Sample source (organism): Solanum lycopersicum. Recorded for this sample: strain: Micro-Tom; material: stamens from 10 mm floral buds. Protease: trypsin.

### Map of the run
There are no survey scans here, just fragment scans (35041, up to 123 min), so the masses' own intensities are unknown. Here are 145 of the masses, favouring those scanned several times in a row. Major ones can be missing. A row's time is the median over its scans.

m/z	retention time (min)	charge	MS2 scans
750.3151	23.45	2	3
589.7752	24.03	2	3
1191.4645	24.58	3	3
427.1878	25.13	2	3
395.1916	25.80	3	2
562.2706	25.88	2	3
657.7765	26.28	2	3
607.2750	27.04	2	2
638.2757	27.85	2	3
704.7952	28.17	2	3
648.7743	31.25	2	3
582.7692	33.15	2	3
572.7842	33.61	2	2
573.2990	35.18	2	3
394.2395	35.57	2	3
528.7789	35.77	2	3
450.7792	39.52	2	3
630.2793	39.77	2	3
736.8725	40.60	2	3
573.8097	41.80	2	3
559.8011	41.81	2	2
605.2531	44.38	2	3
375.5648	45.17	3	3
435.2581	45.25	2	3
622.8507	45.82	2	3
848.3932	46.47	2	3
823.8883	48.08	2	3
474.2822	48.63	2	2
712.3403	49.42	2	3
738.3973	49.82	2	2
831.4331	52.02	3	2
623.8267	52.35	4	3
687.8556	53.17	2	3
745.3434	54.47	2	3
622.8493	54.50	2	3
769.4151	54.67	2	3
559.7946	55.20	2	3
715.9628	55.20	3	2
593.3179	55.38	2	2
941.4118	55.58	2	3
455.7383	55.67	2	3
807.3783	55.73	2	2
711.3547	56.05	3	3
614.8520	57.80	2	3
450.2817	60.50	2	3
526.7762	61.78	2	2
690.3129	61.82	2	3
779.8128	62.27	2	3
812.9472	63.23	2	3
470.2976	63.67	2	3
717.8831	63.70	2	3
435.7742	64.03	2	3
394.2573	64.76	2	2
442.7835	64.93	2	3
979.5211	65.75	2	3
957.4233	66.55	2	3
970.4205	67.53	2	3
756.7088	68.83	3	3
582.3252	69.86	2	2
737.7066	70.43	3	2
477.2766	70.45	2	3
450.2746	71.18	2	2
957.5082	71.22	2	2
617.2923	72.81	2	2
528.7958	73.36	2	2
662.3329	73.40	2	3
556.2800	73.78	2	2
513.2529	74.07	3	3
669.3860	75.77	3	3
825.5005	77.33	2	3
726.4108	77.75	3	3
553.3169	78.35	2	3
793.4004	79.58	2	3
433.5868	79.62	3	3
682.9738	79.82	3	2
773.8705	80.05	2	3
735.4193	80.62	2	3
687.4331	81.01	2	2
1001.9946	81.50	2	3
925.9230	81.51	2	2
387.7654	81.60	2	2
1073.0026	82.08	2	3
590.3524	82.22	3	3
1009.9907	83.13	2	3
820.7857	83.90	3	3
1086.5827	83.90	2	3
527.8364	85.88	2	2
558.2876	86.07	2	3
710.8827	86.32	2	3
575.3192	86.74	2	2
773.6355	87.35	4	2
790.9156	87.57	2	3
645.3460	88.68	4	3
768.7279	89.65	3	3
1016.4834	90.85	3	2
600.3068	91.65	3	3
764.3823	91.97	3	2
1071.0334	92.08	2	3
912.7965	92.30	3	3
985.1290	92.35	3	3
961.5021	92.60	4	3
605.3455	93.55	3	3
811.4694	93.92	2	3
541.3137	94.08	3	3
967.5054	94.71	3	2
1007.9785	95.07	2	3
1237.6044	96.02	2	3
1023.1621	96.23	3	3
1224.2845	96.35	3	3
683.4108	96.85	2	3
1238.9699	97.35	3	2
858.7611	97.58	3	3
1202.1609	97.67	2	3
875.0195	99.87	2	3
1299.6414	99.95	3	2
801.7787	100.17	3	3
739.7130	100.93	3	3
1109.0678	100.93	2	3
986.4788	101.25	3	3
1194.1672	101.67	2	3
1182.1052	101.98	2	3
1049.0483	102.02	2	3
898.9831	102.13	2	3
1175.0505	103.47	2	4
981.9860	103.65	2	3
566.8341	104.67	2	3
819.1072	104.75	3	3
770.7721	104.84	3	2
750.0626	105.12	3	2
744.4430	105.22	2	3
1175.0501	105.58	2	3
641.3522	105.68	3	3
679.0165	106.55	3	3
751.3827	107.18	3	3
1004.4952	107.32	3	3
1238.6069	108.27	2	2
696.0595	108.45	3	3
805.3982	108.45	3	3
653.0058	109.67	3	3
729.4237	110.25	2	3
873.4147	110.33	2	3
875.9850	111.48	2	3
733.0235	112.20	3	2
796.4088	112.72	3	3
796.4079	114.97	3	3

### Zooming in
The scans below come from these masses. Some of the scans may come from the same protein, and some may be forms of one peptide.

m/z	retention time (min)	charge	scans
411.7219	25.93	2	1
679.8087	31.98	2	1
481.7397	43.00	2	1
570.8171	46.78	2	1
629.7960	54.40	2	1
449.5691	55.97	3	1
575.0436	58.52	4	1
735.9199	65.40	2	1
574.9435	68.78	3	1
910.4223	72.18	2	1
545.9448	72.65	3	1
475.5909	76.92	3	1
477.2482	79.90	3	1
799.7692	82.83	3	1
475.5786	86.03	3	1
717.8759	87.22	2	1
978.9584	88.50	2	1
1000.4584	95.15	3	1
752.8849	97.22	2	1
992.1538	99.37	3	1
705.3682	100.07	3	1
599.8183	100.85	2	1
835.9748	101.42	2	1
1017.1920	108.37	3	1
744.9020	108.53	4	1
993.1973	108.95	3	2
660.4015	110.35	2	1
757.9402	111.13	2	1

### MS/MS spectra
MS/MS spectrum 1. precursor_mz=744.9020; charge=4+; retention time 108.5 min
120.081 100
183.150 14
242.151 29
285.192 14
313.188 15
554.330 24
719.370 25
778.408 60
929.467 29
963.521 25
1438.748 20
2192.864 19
Candidate: AGLALQPIATALFANSPFTEGKPNGYLSK
Conf.: toss-up, 60%
Not ruled out: other (toss-up, 40%)
Peaks accounted for:
ion	m/z
y_7	778.408
y_9	963.521
y_13^2+	719.370
b_3	242.151
b_4	313.188
b_6	554.330
a_4	285.192
immonium F	120.081

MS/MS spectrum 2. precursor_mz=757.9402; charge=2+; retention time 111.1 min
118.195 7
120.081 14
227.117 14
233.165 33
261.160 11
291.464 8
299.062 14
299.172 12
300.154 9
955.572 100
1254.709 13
Candidate: FIGEIPWTLGLIR
Conf.: toss-up, 60%
Not ruled out: other (toss-up, 40%)
Peaks accounted for:
ion	m/z
y_8	955.572
y_11	1254.709
b_2	261.160
a_2	233.165
int IGE	300.154
immonium F	120.081

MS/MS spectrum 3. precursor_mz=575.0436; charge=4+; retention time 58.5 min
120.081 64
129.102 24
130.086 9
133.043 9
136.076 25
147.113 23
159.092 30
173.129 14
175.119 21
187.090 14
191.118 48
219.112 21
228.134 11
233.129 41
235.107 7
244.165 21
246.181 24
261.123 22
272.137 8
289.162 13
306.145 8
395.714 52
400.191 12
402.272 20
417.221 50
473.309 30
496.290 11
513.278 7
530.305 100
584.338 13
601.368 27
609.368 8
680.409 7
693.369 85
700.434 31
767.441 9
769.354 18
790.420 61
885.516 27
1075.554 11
Candidate: LNQGLSDQIHDQEFANNILK
Conf.: toss-up, 60%
Not ruled out: other (toss-up, 40%)
Peaks accounted for:
ion	m/z
y_1	147.113
y_4^2+	244.165
y_5	601.368
b_2	228.134
y_1-H2O	129.102
y_1-NH3	130.086
y_5-NH3	584.338
immonium F	120.081

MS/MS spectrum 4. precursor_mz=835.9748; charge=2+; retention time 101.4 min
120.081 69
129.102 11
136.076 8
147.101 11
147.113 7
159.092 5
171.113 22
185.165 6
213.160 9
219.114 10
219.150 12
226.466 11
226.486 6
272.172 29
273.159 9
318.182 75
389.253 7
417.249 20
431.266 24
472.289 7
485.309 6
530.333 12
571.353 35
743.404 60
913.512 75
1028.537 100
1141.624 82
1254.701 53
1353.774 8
Candidate: VAFVLIDGIGDVSLPR
Conf.: near certain, 99%
Peaks accounted for:
ion	m/z
y_2	272.172
y_4	472.289
y_5	571.353
y_7	743.404
y_9	913.512
y_10	1028.537
y_11	1141.624
y_12	1254.701
y_13	1353.774
b_2	171.113
b_3	318.182
b_4	417.249
b_5	530.333
a_4	389.253
int VL-CO	185.165
int VL	213.160
int AF	219.114
int AFVL	431.266
immonium F	120.081

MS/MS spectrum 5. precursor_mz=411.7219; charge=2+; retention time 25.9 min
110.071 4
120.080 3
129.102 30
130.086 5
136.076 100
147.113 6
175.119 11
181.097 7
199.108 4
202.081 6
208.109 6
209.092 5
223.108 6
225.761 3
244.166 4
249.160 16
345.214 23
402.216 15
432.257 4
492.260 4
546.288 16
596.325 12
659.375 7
Candidate: YLSNPTK
Conf.: very likely, 90%
Peaks accounted for:
ion	m/z
y_1	147.113
y_3	345.214
y_5	546.288
y_6	659.375
y_1-H2O	129.102
y_1-NH3	130.086
a_2	249.160
int PT-H2O	181.097
int PT	199.108
int SN	202.081
immonium Y	136.076

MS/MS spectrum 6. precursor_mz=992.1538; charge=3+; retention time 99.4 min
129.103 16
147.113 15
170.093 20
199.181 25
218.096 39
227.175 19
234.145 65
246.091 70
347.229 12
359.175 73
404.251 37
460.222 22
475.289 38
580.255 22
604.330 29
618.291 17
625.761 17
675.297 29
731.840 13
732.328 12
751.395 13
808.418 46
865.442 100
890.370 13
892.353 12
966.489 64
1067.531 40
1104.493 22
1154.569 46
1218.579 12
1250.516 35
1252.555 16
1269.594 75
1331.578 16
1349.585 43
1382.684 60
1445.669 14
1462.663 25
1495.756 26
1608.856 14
Candidate: unidentified

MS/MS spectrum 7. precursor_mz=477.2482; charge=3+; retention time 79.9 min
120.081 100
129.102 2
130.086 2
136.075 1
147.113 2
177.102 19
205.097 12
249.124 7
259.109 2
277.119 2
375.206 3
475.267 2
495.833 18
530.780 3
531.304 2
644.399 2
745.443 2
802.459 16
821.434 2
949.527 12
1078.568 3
Candidate: FGFEFGTLRPMK
Conf.: near certain, 99%
Peaks accounted for:
ion	m/z
y_1	147.113
y_3	375.206
y_4	531.304
y_6	745.443
y_7	802.459
y_8	949.527
y_8^2+	475.267
y_9	1078.568
b_2	205.097
y_1-H2O	129.102
y_1-NH3	130.086
y_9-H2O^2+	530.780
a_2	177.102
int FE-CO	249.124
int FE-H2O	259.109
int FE	277.119
immonium F	120.081

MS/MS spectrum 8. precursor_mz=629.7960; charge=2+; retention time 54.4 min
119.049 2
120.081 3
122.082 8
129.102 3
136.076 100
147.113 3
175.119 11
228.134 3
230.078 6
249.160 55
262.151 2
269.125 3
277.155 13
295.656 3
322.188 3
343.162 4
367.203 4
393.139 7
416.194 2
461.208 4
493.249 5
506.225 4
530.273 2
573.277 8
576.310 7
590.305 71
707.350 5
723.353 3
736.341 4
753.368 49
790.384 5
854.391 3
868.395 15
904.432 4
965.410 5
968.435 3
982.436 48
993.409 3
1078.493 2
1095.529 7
Candidate: YLNDYPGNFR
Conf.: near certain, 99%
Peaks accounted for:
ion	m/z
y_1	175.119
y_2	322.188
y_4	493.249
y_5	590.305
y_5^2+	295.656
y_6	753.368
y_7	868.395
y_8	982.436
y_9	1095.529
b_2	277.155
b_4	506.225
y_5-NH3	573.277
y_6-NH3	736.341
y_8-NH3	965.410
y_9-NH3	1078.493
a_2	249.160
int LN	228.134
int ND	230.078
int PGN	269.125
int LND	343.162
int NDY	393.139
int PGNF	416.194
immonium F	120.081
immonium Y	136.076
Likely interfering peptide: GAYNM(ox)MSNLSR, charge 2, m/z 630.28; its peaks: y_2 262.151, y_5 576.310, y_6 707.350, y_7 854.391, y_8 968.435

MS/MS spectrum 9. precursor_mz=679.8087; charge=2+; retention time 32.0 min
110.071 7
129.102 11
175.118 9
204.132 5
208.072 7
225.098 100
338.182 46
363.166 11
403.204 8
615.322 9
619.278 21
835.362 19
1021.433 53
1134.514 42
Candidate: SHIWTDTDNNR
Conf.: near certain, 99%
Peaks accounted for:
ion	m/z
y_1	175.118
y_3	403.204
y_5	619.278
y_8	1021.433
y_9	1134.514
b_2	225.098
b_3	338.182
immonium H	110.071

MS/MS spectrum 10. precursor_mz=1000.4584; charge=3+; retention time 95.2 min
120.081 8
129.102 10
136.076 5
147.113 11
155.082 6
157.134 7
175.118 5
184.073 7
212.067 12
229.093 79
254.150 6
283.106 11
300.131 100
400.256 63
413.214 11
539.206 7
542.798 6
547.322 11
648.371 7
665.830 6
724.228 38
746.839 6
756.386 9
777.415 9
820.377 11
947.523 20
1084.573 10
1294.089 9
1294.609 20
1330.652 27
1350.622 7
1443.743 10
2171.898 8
Candidate: no reliable match

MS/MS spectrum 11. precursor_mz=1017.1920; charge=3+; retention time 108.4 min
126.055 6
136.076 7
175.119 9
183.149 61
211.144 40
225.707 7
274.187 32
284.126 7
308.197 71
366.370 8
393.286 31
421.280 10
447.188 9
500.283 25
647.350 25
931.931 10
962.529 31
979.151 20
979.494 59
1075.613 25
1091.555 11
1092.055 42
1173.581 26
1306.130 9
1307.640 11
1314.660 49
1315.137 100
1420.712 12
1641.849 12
Candidate: LPPIPGEYPTLN(deam)DWENHLTTIFPEVR
Conf.: toss-up, 45%
Not ruled out: LPPIPGEYPTLNDWENHLTTIFPEVR with an M+1 precursor (long shot, 20%); LPPIPGEYPTLNDWEN(deam)HLTTIFPEVR (long shot, 20%)
The extra dalton could be deamidation or an isotope peak.
Fragments explained for the first candidate:
ion	m/z
y_1	175.119
y_2	274.187
y_4	500.283
y_5	647.350
y_8	962.529
y_9	1075.613
y_13	1641.849
y_18^2+	1092.055
y_19^2+	1173.581
y_22^2+	1315.137
b_2	211.144
b_3	308.197
b_4	421.280
y_22-H2O^2+	1306.130
a_2	183.149
a_4	393.286
int PGE	284.126
int PGEY	447.188
immonium Y	136.076

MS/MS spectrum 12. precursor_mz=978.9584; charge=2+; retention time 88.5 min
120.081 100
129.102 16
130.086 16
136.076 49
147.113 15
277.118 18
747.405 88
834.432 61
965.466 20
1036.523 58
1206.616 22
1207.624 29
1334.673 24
Candidate: GAFESMGAGLAMSPGDIAFK
Conf.: very likely, 90%
Peaks accounted for:
ion	m/z
y_1	147.113
y_7	747.405
y_8	834.432
y_9	965.466
y_10	1036.523
y_12	1206.616
y_14	1334.673
y_1-H2O	129.102
y_1-NH3	130.086
int FE	277.118
immonium F	120.081
y_12 isotope	1207.624

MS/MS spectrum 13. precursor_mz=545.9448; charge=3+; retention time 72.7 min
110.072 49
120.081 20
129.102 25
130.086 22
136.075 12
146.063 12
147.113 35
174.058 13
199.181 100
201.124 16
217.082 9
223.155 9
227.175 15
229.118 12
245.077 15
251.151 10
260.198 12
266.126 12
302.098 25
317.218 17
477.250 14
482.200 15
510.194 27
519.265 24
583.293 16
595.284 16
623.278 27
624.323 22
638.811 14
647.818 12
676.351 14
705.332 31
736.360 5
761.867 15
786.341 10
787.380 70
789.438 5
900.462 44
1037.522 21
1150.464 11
Candidate: LLDEGAHIYFC(cam)GLK
Conf.: near certain, 99%
Peaks accounted for:
ion	m/z
y_1	147.113
y_2	260.198
y_3	317.218
y_4	477.250
y_5	624.323
y_6	787.380
y_7	900.462
y_8	1037.522
y_8^2+	519.265
y_10^2+	583.293
y_11^2+	647.818
y_12^2+	705.332
y_13^2+	761.867
b_2	227.175
b_7	736.360
y_1-H2O	129.102
y_1-NH3	130.086
y_11-H2O^2+	638.811
a_2	199.181
int LD-CO	201.124
int DE-CO	217.082
int HI-CO	223.155
int LD	229.118
int DE	245.077
int HI	251.151
int GAH	266.126
int DEG	302.098
immonium H	110.072
immonium F	120.081
immonium Y	136.075

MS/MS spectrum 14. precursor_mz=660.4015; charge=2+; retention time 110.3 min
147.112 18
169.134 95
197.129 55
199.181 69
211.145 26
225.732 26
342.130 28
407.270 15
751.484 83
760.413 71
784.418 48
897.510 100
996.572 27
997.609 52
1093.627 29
Candidate: LLPVLYDVFLK
Conf.: near certain, 99%
Peaks accounted for:
ion	m/z
y_1	147.112
y_3	407.270
y_6	784.418
y_7	897.510
y_8	996.572
y_9	1093.627
a_2	199.181
int PV-CO	169.134
int PV	197.129
int LP	211.145

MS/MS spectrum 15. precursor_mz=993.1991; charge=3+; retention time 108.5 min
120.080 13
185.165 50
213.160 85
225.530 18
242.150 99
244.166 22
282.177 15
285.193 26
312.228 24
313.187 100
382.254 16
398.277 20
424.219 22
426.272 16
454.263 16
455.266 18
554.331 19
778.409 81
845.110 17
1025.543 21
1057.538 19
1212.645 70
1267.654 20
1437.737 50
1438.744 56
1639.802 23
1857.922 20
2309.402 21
Candidate: AGLALQPIATALFAN(deam)SPFTEGKPNGYLSK
Conf.: likely, 70%
Not ruled out: AGLALQPIATALFANSPFTEGKPNGYLSK with an M+1 precursor (long shot, 20%)
The extra dalton could be deamidation or an isotope peak.
Fragments explained for the first candidate:
ion	m/z
y_7	778.409
y_13	1437.737
y_15	1639.802
y_17	1857.922
y_23^2+	1212.645
b_3	242.150
b_4	313.187
b_5	426.272
b_6	554.331
y_24-H2O^2+	1267.654
a_4	285.193
a_5	398.277
immonium F	120.080
y_13 isotope	1438.744

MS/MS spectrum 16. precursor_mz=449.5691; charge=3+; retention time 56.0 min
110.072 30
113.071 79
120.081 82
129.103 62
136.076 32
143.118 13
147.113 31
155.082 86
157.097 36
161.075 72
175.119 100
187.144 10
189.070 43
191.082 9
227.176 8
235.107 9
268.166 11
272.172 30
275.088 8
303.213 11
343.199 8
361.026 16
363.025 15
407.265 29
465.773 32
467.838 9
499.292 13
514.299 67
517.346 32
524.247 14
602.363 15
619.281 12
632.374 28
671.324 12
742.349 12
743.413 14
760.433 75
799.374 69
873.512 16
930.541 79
Candidate: GMMPGIQDTLKR
Conf.: near certain, 99%
Peaks accounted for:
ion	m/z
y_1	175.119
y_2	303.213
y_4	517.346
y_5	632.374
y_6	760.433
y_7	873.512
y_8	930.541
y_8^2+	465.773
y_9^2+	514.299
y_9^3+	343.199
b_2	189.070
y_6-NH3	743.413
a_2	161.075
int PG	155.082
int PGI	268.166

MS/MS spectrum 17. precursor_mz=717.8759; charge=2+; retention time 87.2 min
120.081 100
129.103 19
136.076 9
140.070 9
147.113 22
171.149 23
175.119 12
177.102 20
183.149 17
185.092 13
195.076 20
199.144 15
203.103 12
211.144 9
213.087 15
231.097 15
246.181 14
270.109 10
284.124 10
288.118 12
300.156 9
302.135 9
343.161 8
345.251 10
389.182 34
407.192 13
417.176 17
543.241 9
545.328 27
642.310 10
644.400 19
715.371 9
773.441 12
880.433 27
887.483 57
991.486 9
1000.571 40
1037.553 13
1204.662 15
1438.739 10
Candidate: ETGFLNEVAEVVK
Conf.: near certain, 99%
Peaks accounted for:
ion	m/z
y_1	147.113
y_2	246.181
y_3	345.251
y_5	545.328
y_6	644.400
y_7	773.441
y_8	887.483
y_9	1000.571
y_11	1204.662
b_2	231.097
b_3	288.118
y_1-H2O	129.103
b_2-H2O	213.087
b_3-H2O	270.109
b_4-H2O	417.176
a_2	203.103
int VV-CO	171.149
int VV	199.144
int EVA	300.156
int NEV	343.161
immonium F	120.081

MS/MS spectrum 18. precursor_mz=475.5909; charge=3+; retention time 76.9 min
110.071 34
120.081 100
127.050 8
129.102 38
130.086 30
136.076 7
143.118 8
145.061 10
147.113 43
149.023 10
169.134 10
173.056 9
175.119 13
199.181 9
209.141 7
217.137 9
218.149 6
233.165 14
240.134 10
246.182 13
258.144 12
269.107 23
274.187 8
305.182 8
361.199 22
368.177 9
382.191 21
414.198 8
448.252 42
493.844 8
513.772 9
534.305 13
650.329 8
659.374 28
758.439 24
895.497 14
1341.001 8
Candidate: DGLLMHVAQDVVK
Conf.: near certain, 99%
Peaks accounted for:
ion	m/z
y_1	147.113
y_2	246.182
y_6	659.374
y_7	758.439
y_8	895.497
y_8^2+	448.252
y_9^2+	513.772
b_2	173.056
y_1-H2O	129.102
y_1-NH3	130.086
a_2	145.061
a_3	258.144
int MH	269.107
int MHV	368.177
int LMH	382.191
int VAQD	414.198
immonium H	110.071

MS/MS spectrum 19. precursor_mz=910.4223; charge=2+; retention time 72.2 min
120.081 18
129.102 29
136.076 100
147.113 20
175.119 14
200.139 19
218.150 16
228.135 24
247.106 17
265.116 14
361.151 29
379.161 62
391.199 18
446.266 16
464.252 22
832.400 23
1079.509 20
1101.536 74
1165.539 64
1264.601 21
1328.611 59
Candidate: YTNLYSM(ox)VQEEVEAK
Conf.: near certain, 99%
Peaks accounted for:
ion	m/z
y_1	147.113
y_2	218.150
y_4	446.266
y_7	832.400
y_10	1165.539
y_11	1328.611
b_2	265.116
b_3	379.161
y_1-H2O	129.102
y_2-H2O	200.139
y_10-CH4SO	1101.536
y_11-CH4SO	1264.601
b_2-H2O	247.106
b_3-H2O	361.151
int NL	228.135
int NLY	391.199
immonium Y	136.076

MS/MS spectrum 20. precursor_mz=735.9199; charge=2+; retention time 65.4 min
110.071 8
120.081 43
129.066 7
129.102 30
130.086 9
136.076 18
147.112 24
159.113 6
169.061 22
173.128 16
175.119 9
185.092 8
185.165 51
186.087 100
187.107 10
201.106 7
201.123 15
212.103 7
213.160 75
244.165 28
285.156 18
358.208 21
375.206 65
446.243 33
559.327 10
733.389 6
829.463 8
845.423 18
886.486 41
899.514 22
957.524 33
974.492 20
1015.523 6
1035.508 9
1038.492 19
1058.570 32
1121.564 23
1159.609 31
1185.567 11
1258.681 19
Candidate: unknown

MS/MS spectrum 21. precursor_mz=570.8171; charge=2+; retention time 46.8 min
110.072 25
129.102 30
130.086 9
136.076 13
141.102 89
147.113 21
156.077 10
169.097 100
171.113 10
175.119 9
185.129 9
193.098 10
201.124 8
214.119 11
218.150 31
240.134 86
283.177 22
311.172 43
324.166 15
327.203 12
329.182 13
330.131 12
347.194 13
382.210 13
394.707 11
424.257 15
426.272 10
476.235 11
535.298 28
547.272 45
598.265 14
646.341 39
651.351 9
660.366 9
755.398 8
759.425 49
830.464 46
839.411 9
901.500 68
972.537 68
Candidate: NLVVPAAEEAK
Conf.: near certain, 99%
Peaks accounted for:
ion	m/z
y_1	147.113
y_2	218.150
y_3	347.194
y_4	476.235
y_5	547.272
b_3	327.203
b_4	426.272
y_1-H2O	129.102
y_1-NH3	130.086
y_2-NH3	201.124
y_3-H2O	329.182

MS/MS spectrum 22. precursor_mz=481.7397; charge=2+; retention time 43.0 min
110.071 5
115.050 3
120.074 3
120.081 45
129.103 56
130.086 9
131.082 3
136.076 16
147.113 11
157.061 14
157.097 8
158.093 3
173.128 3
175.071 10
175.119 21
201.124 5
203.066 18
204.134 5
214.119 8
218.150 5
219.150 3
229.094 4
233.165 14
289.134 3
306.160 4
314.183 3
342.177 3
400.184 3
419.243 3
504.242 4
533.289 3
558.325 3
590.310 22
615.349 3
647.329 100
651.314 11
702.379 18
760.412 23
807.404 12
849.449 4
Candidate: SDIGGNIMR
Conf.: near certain, 99%
Peaks accounted for:
ion	m/z
y_1	175.119
y_2	306.160
y_3	419.243
y_4	533.289
y_5	590.310
y_6	647.329
y_7	760.412
b_2	203.066
y_1-NH3	158.093
y_2-NH3	289.134
a_2	175.071
int GG	115.050
int GGN	229.094
int IGGN	342.177

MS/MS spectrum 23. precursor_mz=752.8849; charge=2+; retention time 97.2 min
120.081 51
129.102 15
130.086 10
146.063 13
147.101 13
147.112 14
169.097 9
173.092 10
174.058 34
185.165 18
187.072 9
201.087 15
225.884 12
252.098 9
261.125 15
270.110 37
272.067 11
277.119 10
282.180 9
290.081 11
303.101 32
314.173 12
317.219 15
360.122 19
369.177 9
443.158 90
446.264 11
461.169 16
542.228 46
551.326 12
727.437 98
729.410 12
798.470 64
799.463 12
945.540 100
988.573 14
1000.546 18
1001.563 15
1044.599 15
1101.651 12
Candidate: (ac)-MEGTVFAPALEGIK
Conf.: very likely, 90%
Peaks accounted for:
ion	m/z
y_1	147.112
y_3	317.219
y_4	446.264
y_7	727.437
y_8	798.470
y_9	945.540
y_10	1044.599
b_1	174.058
b_2	303.101
b_3	360.122
b_4	461.169
y_1-H2O	129.102
y_1-NH3	130.086
b_4-H2O	443.158
b_5-H2O	542.228
a_1	146.063
int AP	169.097
int EG	187.072
int PAL	282.180
int ALE	314.173
immonium F	120.081

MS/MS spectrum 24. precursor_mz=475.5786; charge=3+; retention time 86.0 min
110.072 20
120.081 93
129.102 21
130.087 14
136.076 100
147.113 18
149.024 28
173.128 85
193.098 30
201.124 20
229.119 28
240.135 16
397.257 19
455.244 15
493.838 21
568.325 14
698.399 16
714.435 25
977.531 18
Candidate: LDGYDFGFLHIK
Conf.: very likely, 85%
Not ruled out: other (long shot, 15%)
Peaks accounted for:
ion	m/z
y_1	147.113
y_3	397.257
y_6	714.435
b_2	229.119
y_1-H2O	129.102
y_1-NH3	130.087
a_2	201.124
int GFLH	455.244
immonium H	110.072
immonium F	120.081
immonium Y	136.076

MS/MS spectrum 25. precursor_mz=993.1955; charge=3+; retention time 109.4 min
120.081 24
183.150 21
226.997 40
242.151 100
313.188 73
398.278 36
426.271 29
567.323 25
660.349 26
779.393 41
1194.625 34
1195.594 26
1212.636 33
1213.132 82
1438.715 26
Candidate: AGLALQPIATALFANSPFTEGKPN(deam)GYLSK
Conf.: very likely, 85%
Not ruled out: other (long shot, 15%)
Peaks accounted for:
ion	m/z
y_5	567.323
y_7	779.393
y_13	1438.715
y_23^2+	1212.636
b_3	242.151
b_4	313.188
b_5	426.271
a_5	398.278
immonium F	120.081
y_23^2+ isotope	1213.132

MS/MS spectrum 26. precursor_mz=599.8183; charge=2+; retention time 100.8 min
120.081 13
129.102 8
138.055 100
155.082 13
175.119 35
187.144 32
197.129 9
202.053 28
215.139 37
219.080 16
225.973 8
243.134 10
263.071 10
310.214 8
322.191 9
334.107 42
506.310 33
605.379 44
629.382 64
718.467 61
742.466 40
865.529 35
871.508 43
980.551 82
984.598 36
Candidate: AM(ox)DFLVALFR
Conf.: near certain, 99%
Peaks accounted for:
ion	m/z
y_1	175.119
y_2	322.191
y_4	506.310
y_5	605.379
y_6	718.467
y_7	865.529
y_8	980.551
b_2	219.080
b_3	334.107
b_2-CH4SO	155.082
int M(ox)D	263.071
immonium F	120.081
Likely interfering peptide: ITLELPMILR, charge 2, m/z 599.87; its peaks: b_2 215.139, y_5 629.382, y_6 742.466, y_7 871.508, y_8 984.598

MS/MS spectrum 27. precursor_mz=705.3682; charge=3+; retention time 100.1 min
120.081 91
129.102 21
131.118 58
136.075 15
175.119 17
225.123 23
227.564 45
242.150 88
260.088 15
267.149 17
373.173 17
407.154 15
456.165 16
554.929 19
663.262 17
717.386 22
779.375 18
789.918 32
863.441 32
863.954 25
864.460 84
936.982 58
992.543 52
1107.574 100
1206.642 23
Candidate: LQFFSGDLVDKFSEIAAAR
Conf.: near certain, 99%
Peaks accounted for:
ion	m/z
y_1	175.119
y_7	717.386
y_8	864.460
y_9	992.543
y_10	1107.574
y_11	1206.642
y_15^2+	789.918
y_16^2+	863.441
y_17^2+	936.982
b_2	242.150
b_15^2+	863.954
b_2-NH3	225.123
int SGD	260.088
int SGDL	373.173
int FSGD	407.154
immonium F	120.081

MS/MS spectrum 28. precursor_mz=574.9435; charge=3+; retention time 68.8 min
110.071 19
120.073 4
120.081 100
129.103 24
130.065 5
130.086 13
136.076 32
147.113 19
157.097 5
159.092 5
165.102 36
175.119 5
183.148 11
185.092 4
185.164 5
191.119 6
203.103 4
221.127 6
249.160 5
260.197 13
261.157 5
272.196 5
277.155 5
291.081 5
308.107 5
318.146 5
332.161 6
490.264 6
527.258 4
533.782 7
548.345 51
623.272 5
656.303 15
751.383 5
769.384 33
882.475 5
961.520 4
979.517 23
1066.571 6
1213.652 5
Candidate: FC(cam)TTFSPLLEENHK
Conf.: near certain, 99%
Peaks accounted for:
ion	m/z
y_1	147.113
y_4	527.258
y_5	656.303
y_6	769.384
y_7	882.475
y_8	979.517
y_8^2+	490.264
y_9^2+	533.782
b_2	308.107
y_1-H2O	129.103
y_1-NH3	130.086
y_6-H2O	751.383
y_8-H2O	961.520
int SP-CO	157.097
int SP	185.092
int TT	203.103
int FSP	332.161
immonium H	110.071
immonium F	120.081

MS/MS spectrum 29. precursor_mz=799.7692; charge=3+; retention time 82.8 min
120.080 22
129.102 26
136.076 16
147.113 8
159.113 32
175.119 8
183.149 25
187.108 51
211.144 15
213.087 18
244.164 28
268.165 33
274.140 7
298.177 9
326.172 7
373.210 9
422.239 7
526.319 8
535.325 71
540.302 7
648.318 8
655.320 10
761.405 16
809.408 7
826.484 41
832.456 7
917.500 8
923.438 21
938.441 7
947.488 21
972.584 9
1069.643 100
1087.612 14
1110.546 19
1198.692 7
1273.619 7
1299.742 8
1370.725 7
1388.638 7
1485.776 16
Candidate: VSVSPLSLEN(deam)ATEPPLNIYKPK
Conf.: very likely, 90%
Peaks accounted for:
ion	m/z
y_1	147.113
y_2	244.164
y_4	535.325
y_4^2+	268.165
y_8	972.584
y_9	1069.643
y_10	1198.692
y_11	1299.742
y_13	1485.776
b_2	187.108
b_4	373.210
y_1-H2O	129.102
a_2	159.113
int PL-CO	183.149
int PL	211.144
int SVS	274.140
int SPL	298.177
int PPLN	422.239
int PLSLE	540.302
immonium Y	136.076

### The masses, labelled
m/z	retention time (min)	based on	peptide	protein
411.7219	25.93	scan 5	YLSNPTK	Glycolipid transfer protein domain-containing protein (A0A3Q7H546)
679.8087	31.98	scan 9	SHIWTDTDNNR	GSH1
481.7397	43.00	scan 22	SDIGGNIMR	Glycolipid transfer protein domain-containing protein (A0A3Q7H546)
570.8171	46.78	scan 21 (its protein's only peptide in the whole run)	NLVVPAAEEAK	PHD-type domain-containing protein (A0A3Q7IM88) (rests on one peptide)
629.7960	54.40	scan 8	YLNDYPGNFR	Ferredoxin--NADP reductase, chloroplastic (A0A3Q7EWQ3)
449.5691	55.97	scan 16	GMMPGIQDTLKR	Ferredoxin--NADP reductase, chloroplastic (A0A3Q7EWQ3)
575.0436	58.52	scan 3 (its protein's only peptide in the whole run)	LNQGLSDQIHDQEFANNILK (uncertain)	RING-type E3 ubiquitin transferase (A0A3Q7I6W5), if the peptide is right (rests on one peptide)
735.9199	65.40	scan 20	unknown	-
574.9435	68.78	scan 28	FC(cam)TTFSPLLEENHK	Glycolipid transfer protein domain-containing protein (A0A3Q7H546)
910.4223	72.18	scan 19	YTNLYSM(ox)VQEEVEAK	Glycolipid transfer protein domain-containing protein (A0A3Q7H546)
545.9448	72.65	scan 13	LLDEGAHIYFC(cam)GLK	Ferredoxin--NADP reductase, chloroplastic (A0A3Q7EWQ3)
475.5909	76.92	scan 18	DGLLMHVAQDVVK	GSH1
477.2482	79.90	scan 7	FGFEFGTLRPMK	GSH1
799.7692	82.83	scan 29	VSVSPLSLEN(deam)ATEPPLNIYKPK	Ferredoxin--NADP reductase, chloroplastic (A0A3Q7EWQ3)
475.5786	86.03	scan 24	LDGYDFGFLHIK	Metalloenzyme domain-containing protein (A0A3Q7GRC6)
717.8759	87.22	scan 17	ETGFLNEVAEVVK	GSH1
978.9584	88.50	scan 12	GAFESMGAGLAMSPGDIAFK	Metalloenzyme domain-containing protein (A0A3Q7GRC6)
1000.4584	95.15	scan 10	unknown	-
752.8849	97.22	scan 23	(ac)-MEGTVFAPALEGIK	Glycolipid transfer protein domain-containing protein (A0A3Q7H546)
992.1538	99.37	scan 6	unknown	-
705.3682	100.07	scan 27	LQFFSGDLVDKFSEIAAAR	Metalloenzyme domain-containing protein (A0A3Q7GRC6)
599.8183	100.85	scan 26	AM(ox)DFLVALFR	Glycolipid transfer protein domain-containing protein (A0A3Q7H546)
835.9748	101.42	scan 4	VAFVLIDGIGDVSLPR	Metalloenzyme domain-containing protein (A0A3Q7GRC6)
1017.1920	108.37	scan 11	LPPIPGEYPTLN(deam)DWENHLTTIFPEVR (uncertain)	GSH1
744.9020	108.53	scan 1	AGLALQPIATALFANSPFTEGKPNGYLSK (uncertain)	GSH1, if the peptide is right
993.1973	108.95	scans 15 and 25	AGLALQPIATALFANSPFTEGKPN(deam)GYLSK	GSH1
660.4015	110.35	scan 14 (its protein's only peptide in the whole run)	LLPVLYDVFLK	Uncharacterized protein (A0A3Q7H8R2) (rests on one peptide)
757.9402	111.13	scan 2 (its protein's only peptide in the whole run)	FIGEIPWTLGLIR (uncertain)	non-specific serine/threonine protein kinase (A0A3Q7GCG5), if the peptide is right (rests on one peptide)

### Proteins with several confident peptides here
- Scans 4, 12, 24 and 27: 4 peptides of Metalloenzyme domain-containing protein (LOC101251587, A0A3Q7GRC6). These scans cover residues 11-26, 84-103, 324-335 and 453-471 of its 494 residues.
- Scans 5, 19, 22, 23, 26 and 28: 6 peptides of Glycolipid transfer protein domain-containing protein (LOC101263423, A0A3Q7H546). These scans cover residues 1-14, 51-59, 64-85, 103-112 and 176-189 of its 202 residues.
- Scans 7, 9, 11, 15, 17, 18 and 25: 6 peptides of Glutamate--cysteine ligase, chloroplastic (GSH1, O22493). These scans cover residues 118-129, 272-300, 302-312, 363-388, 456-468 and 481-493 of its 523 residues. Scan 1 may belong here too.
- Scans 8, 13, 16 and 29: 4 peptides of Ferredoxin--NADP reductase, chloroplastic (LOC101268044, A0A3Q7EWQ3). These scans cover residues 69-90, 280-289 and 322-347 of its 374 residues.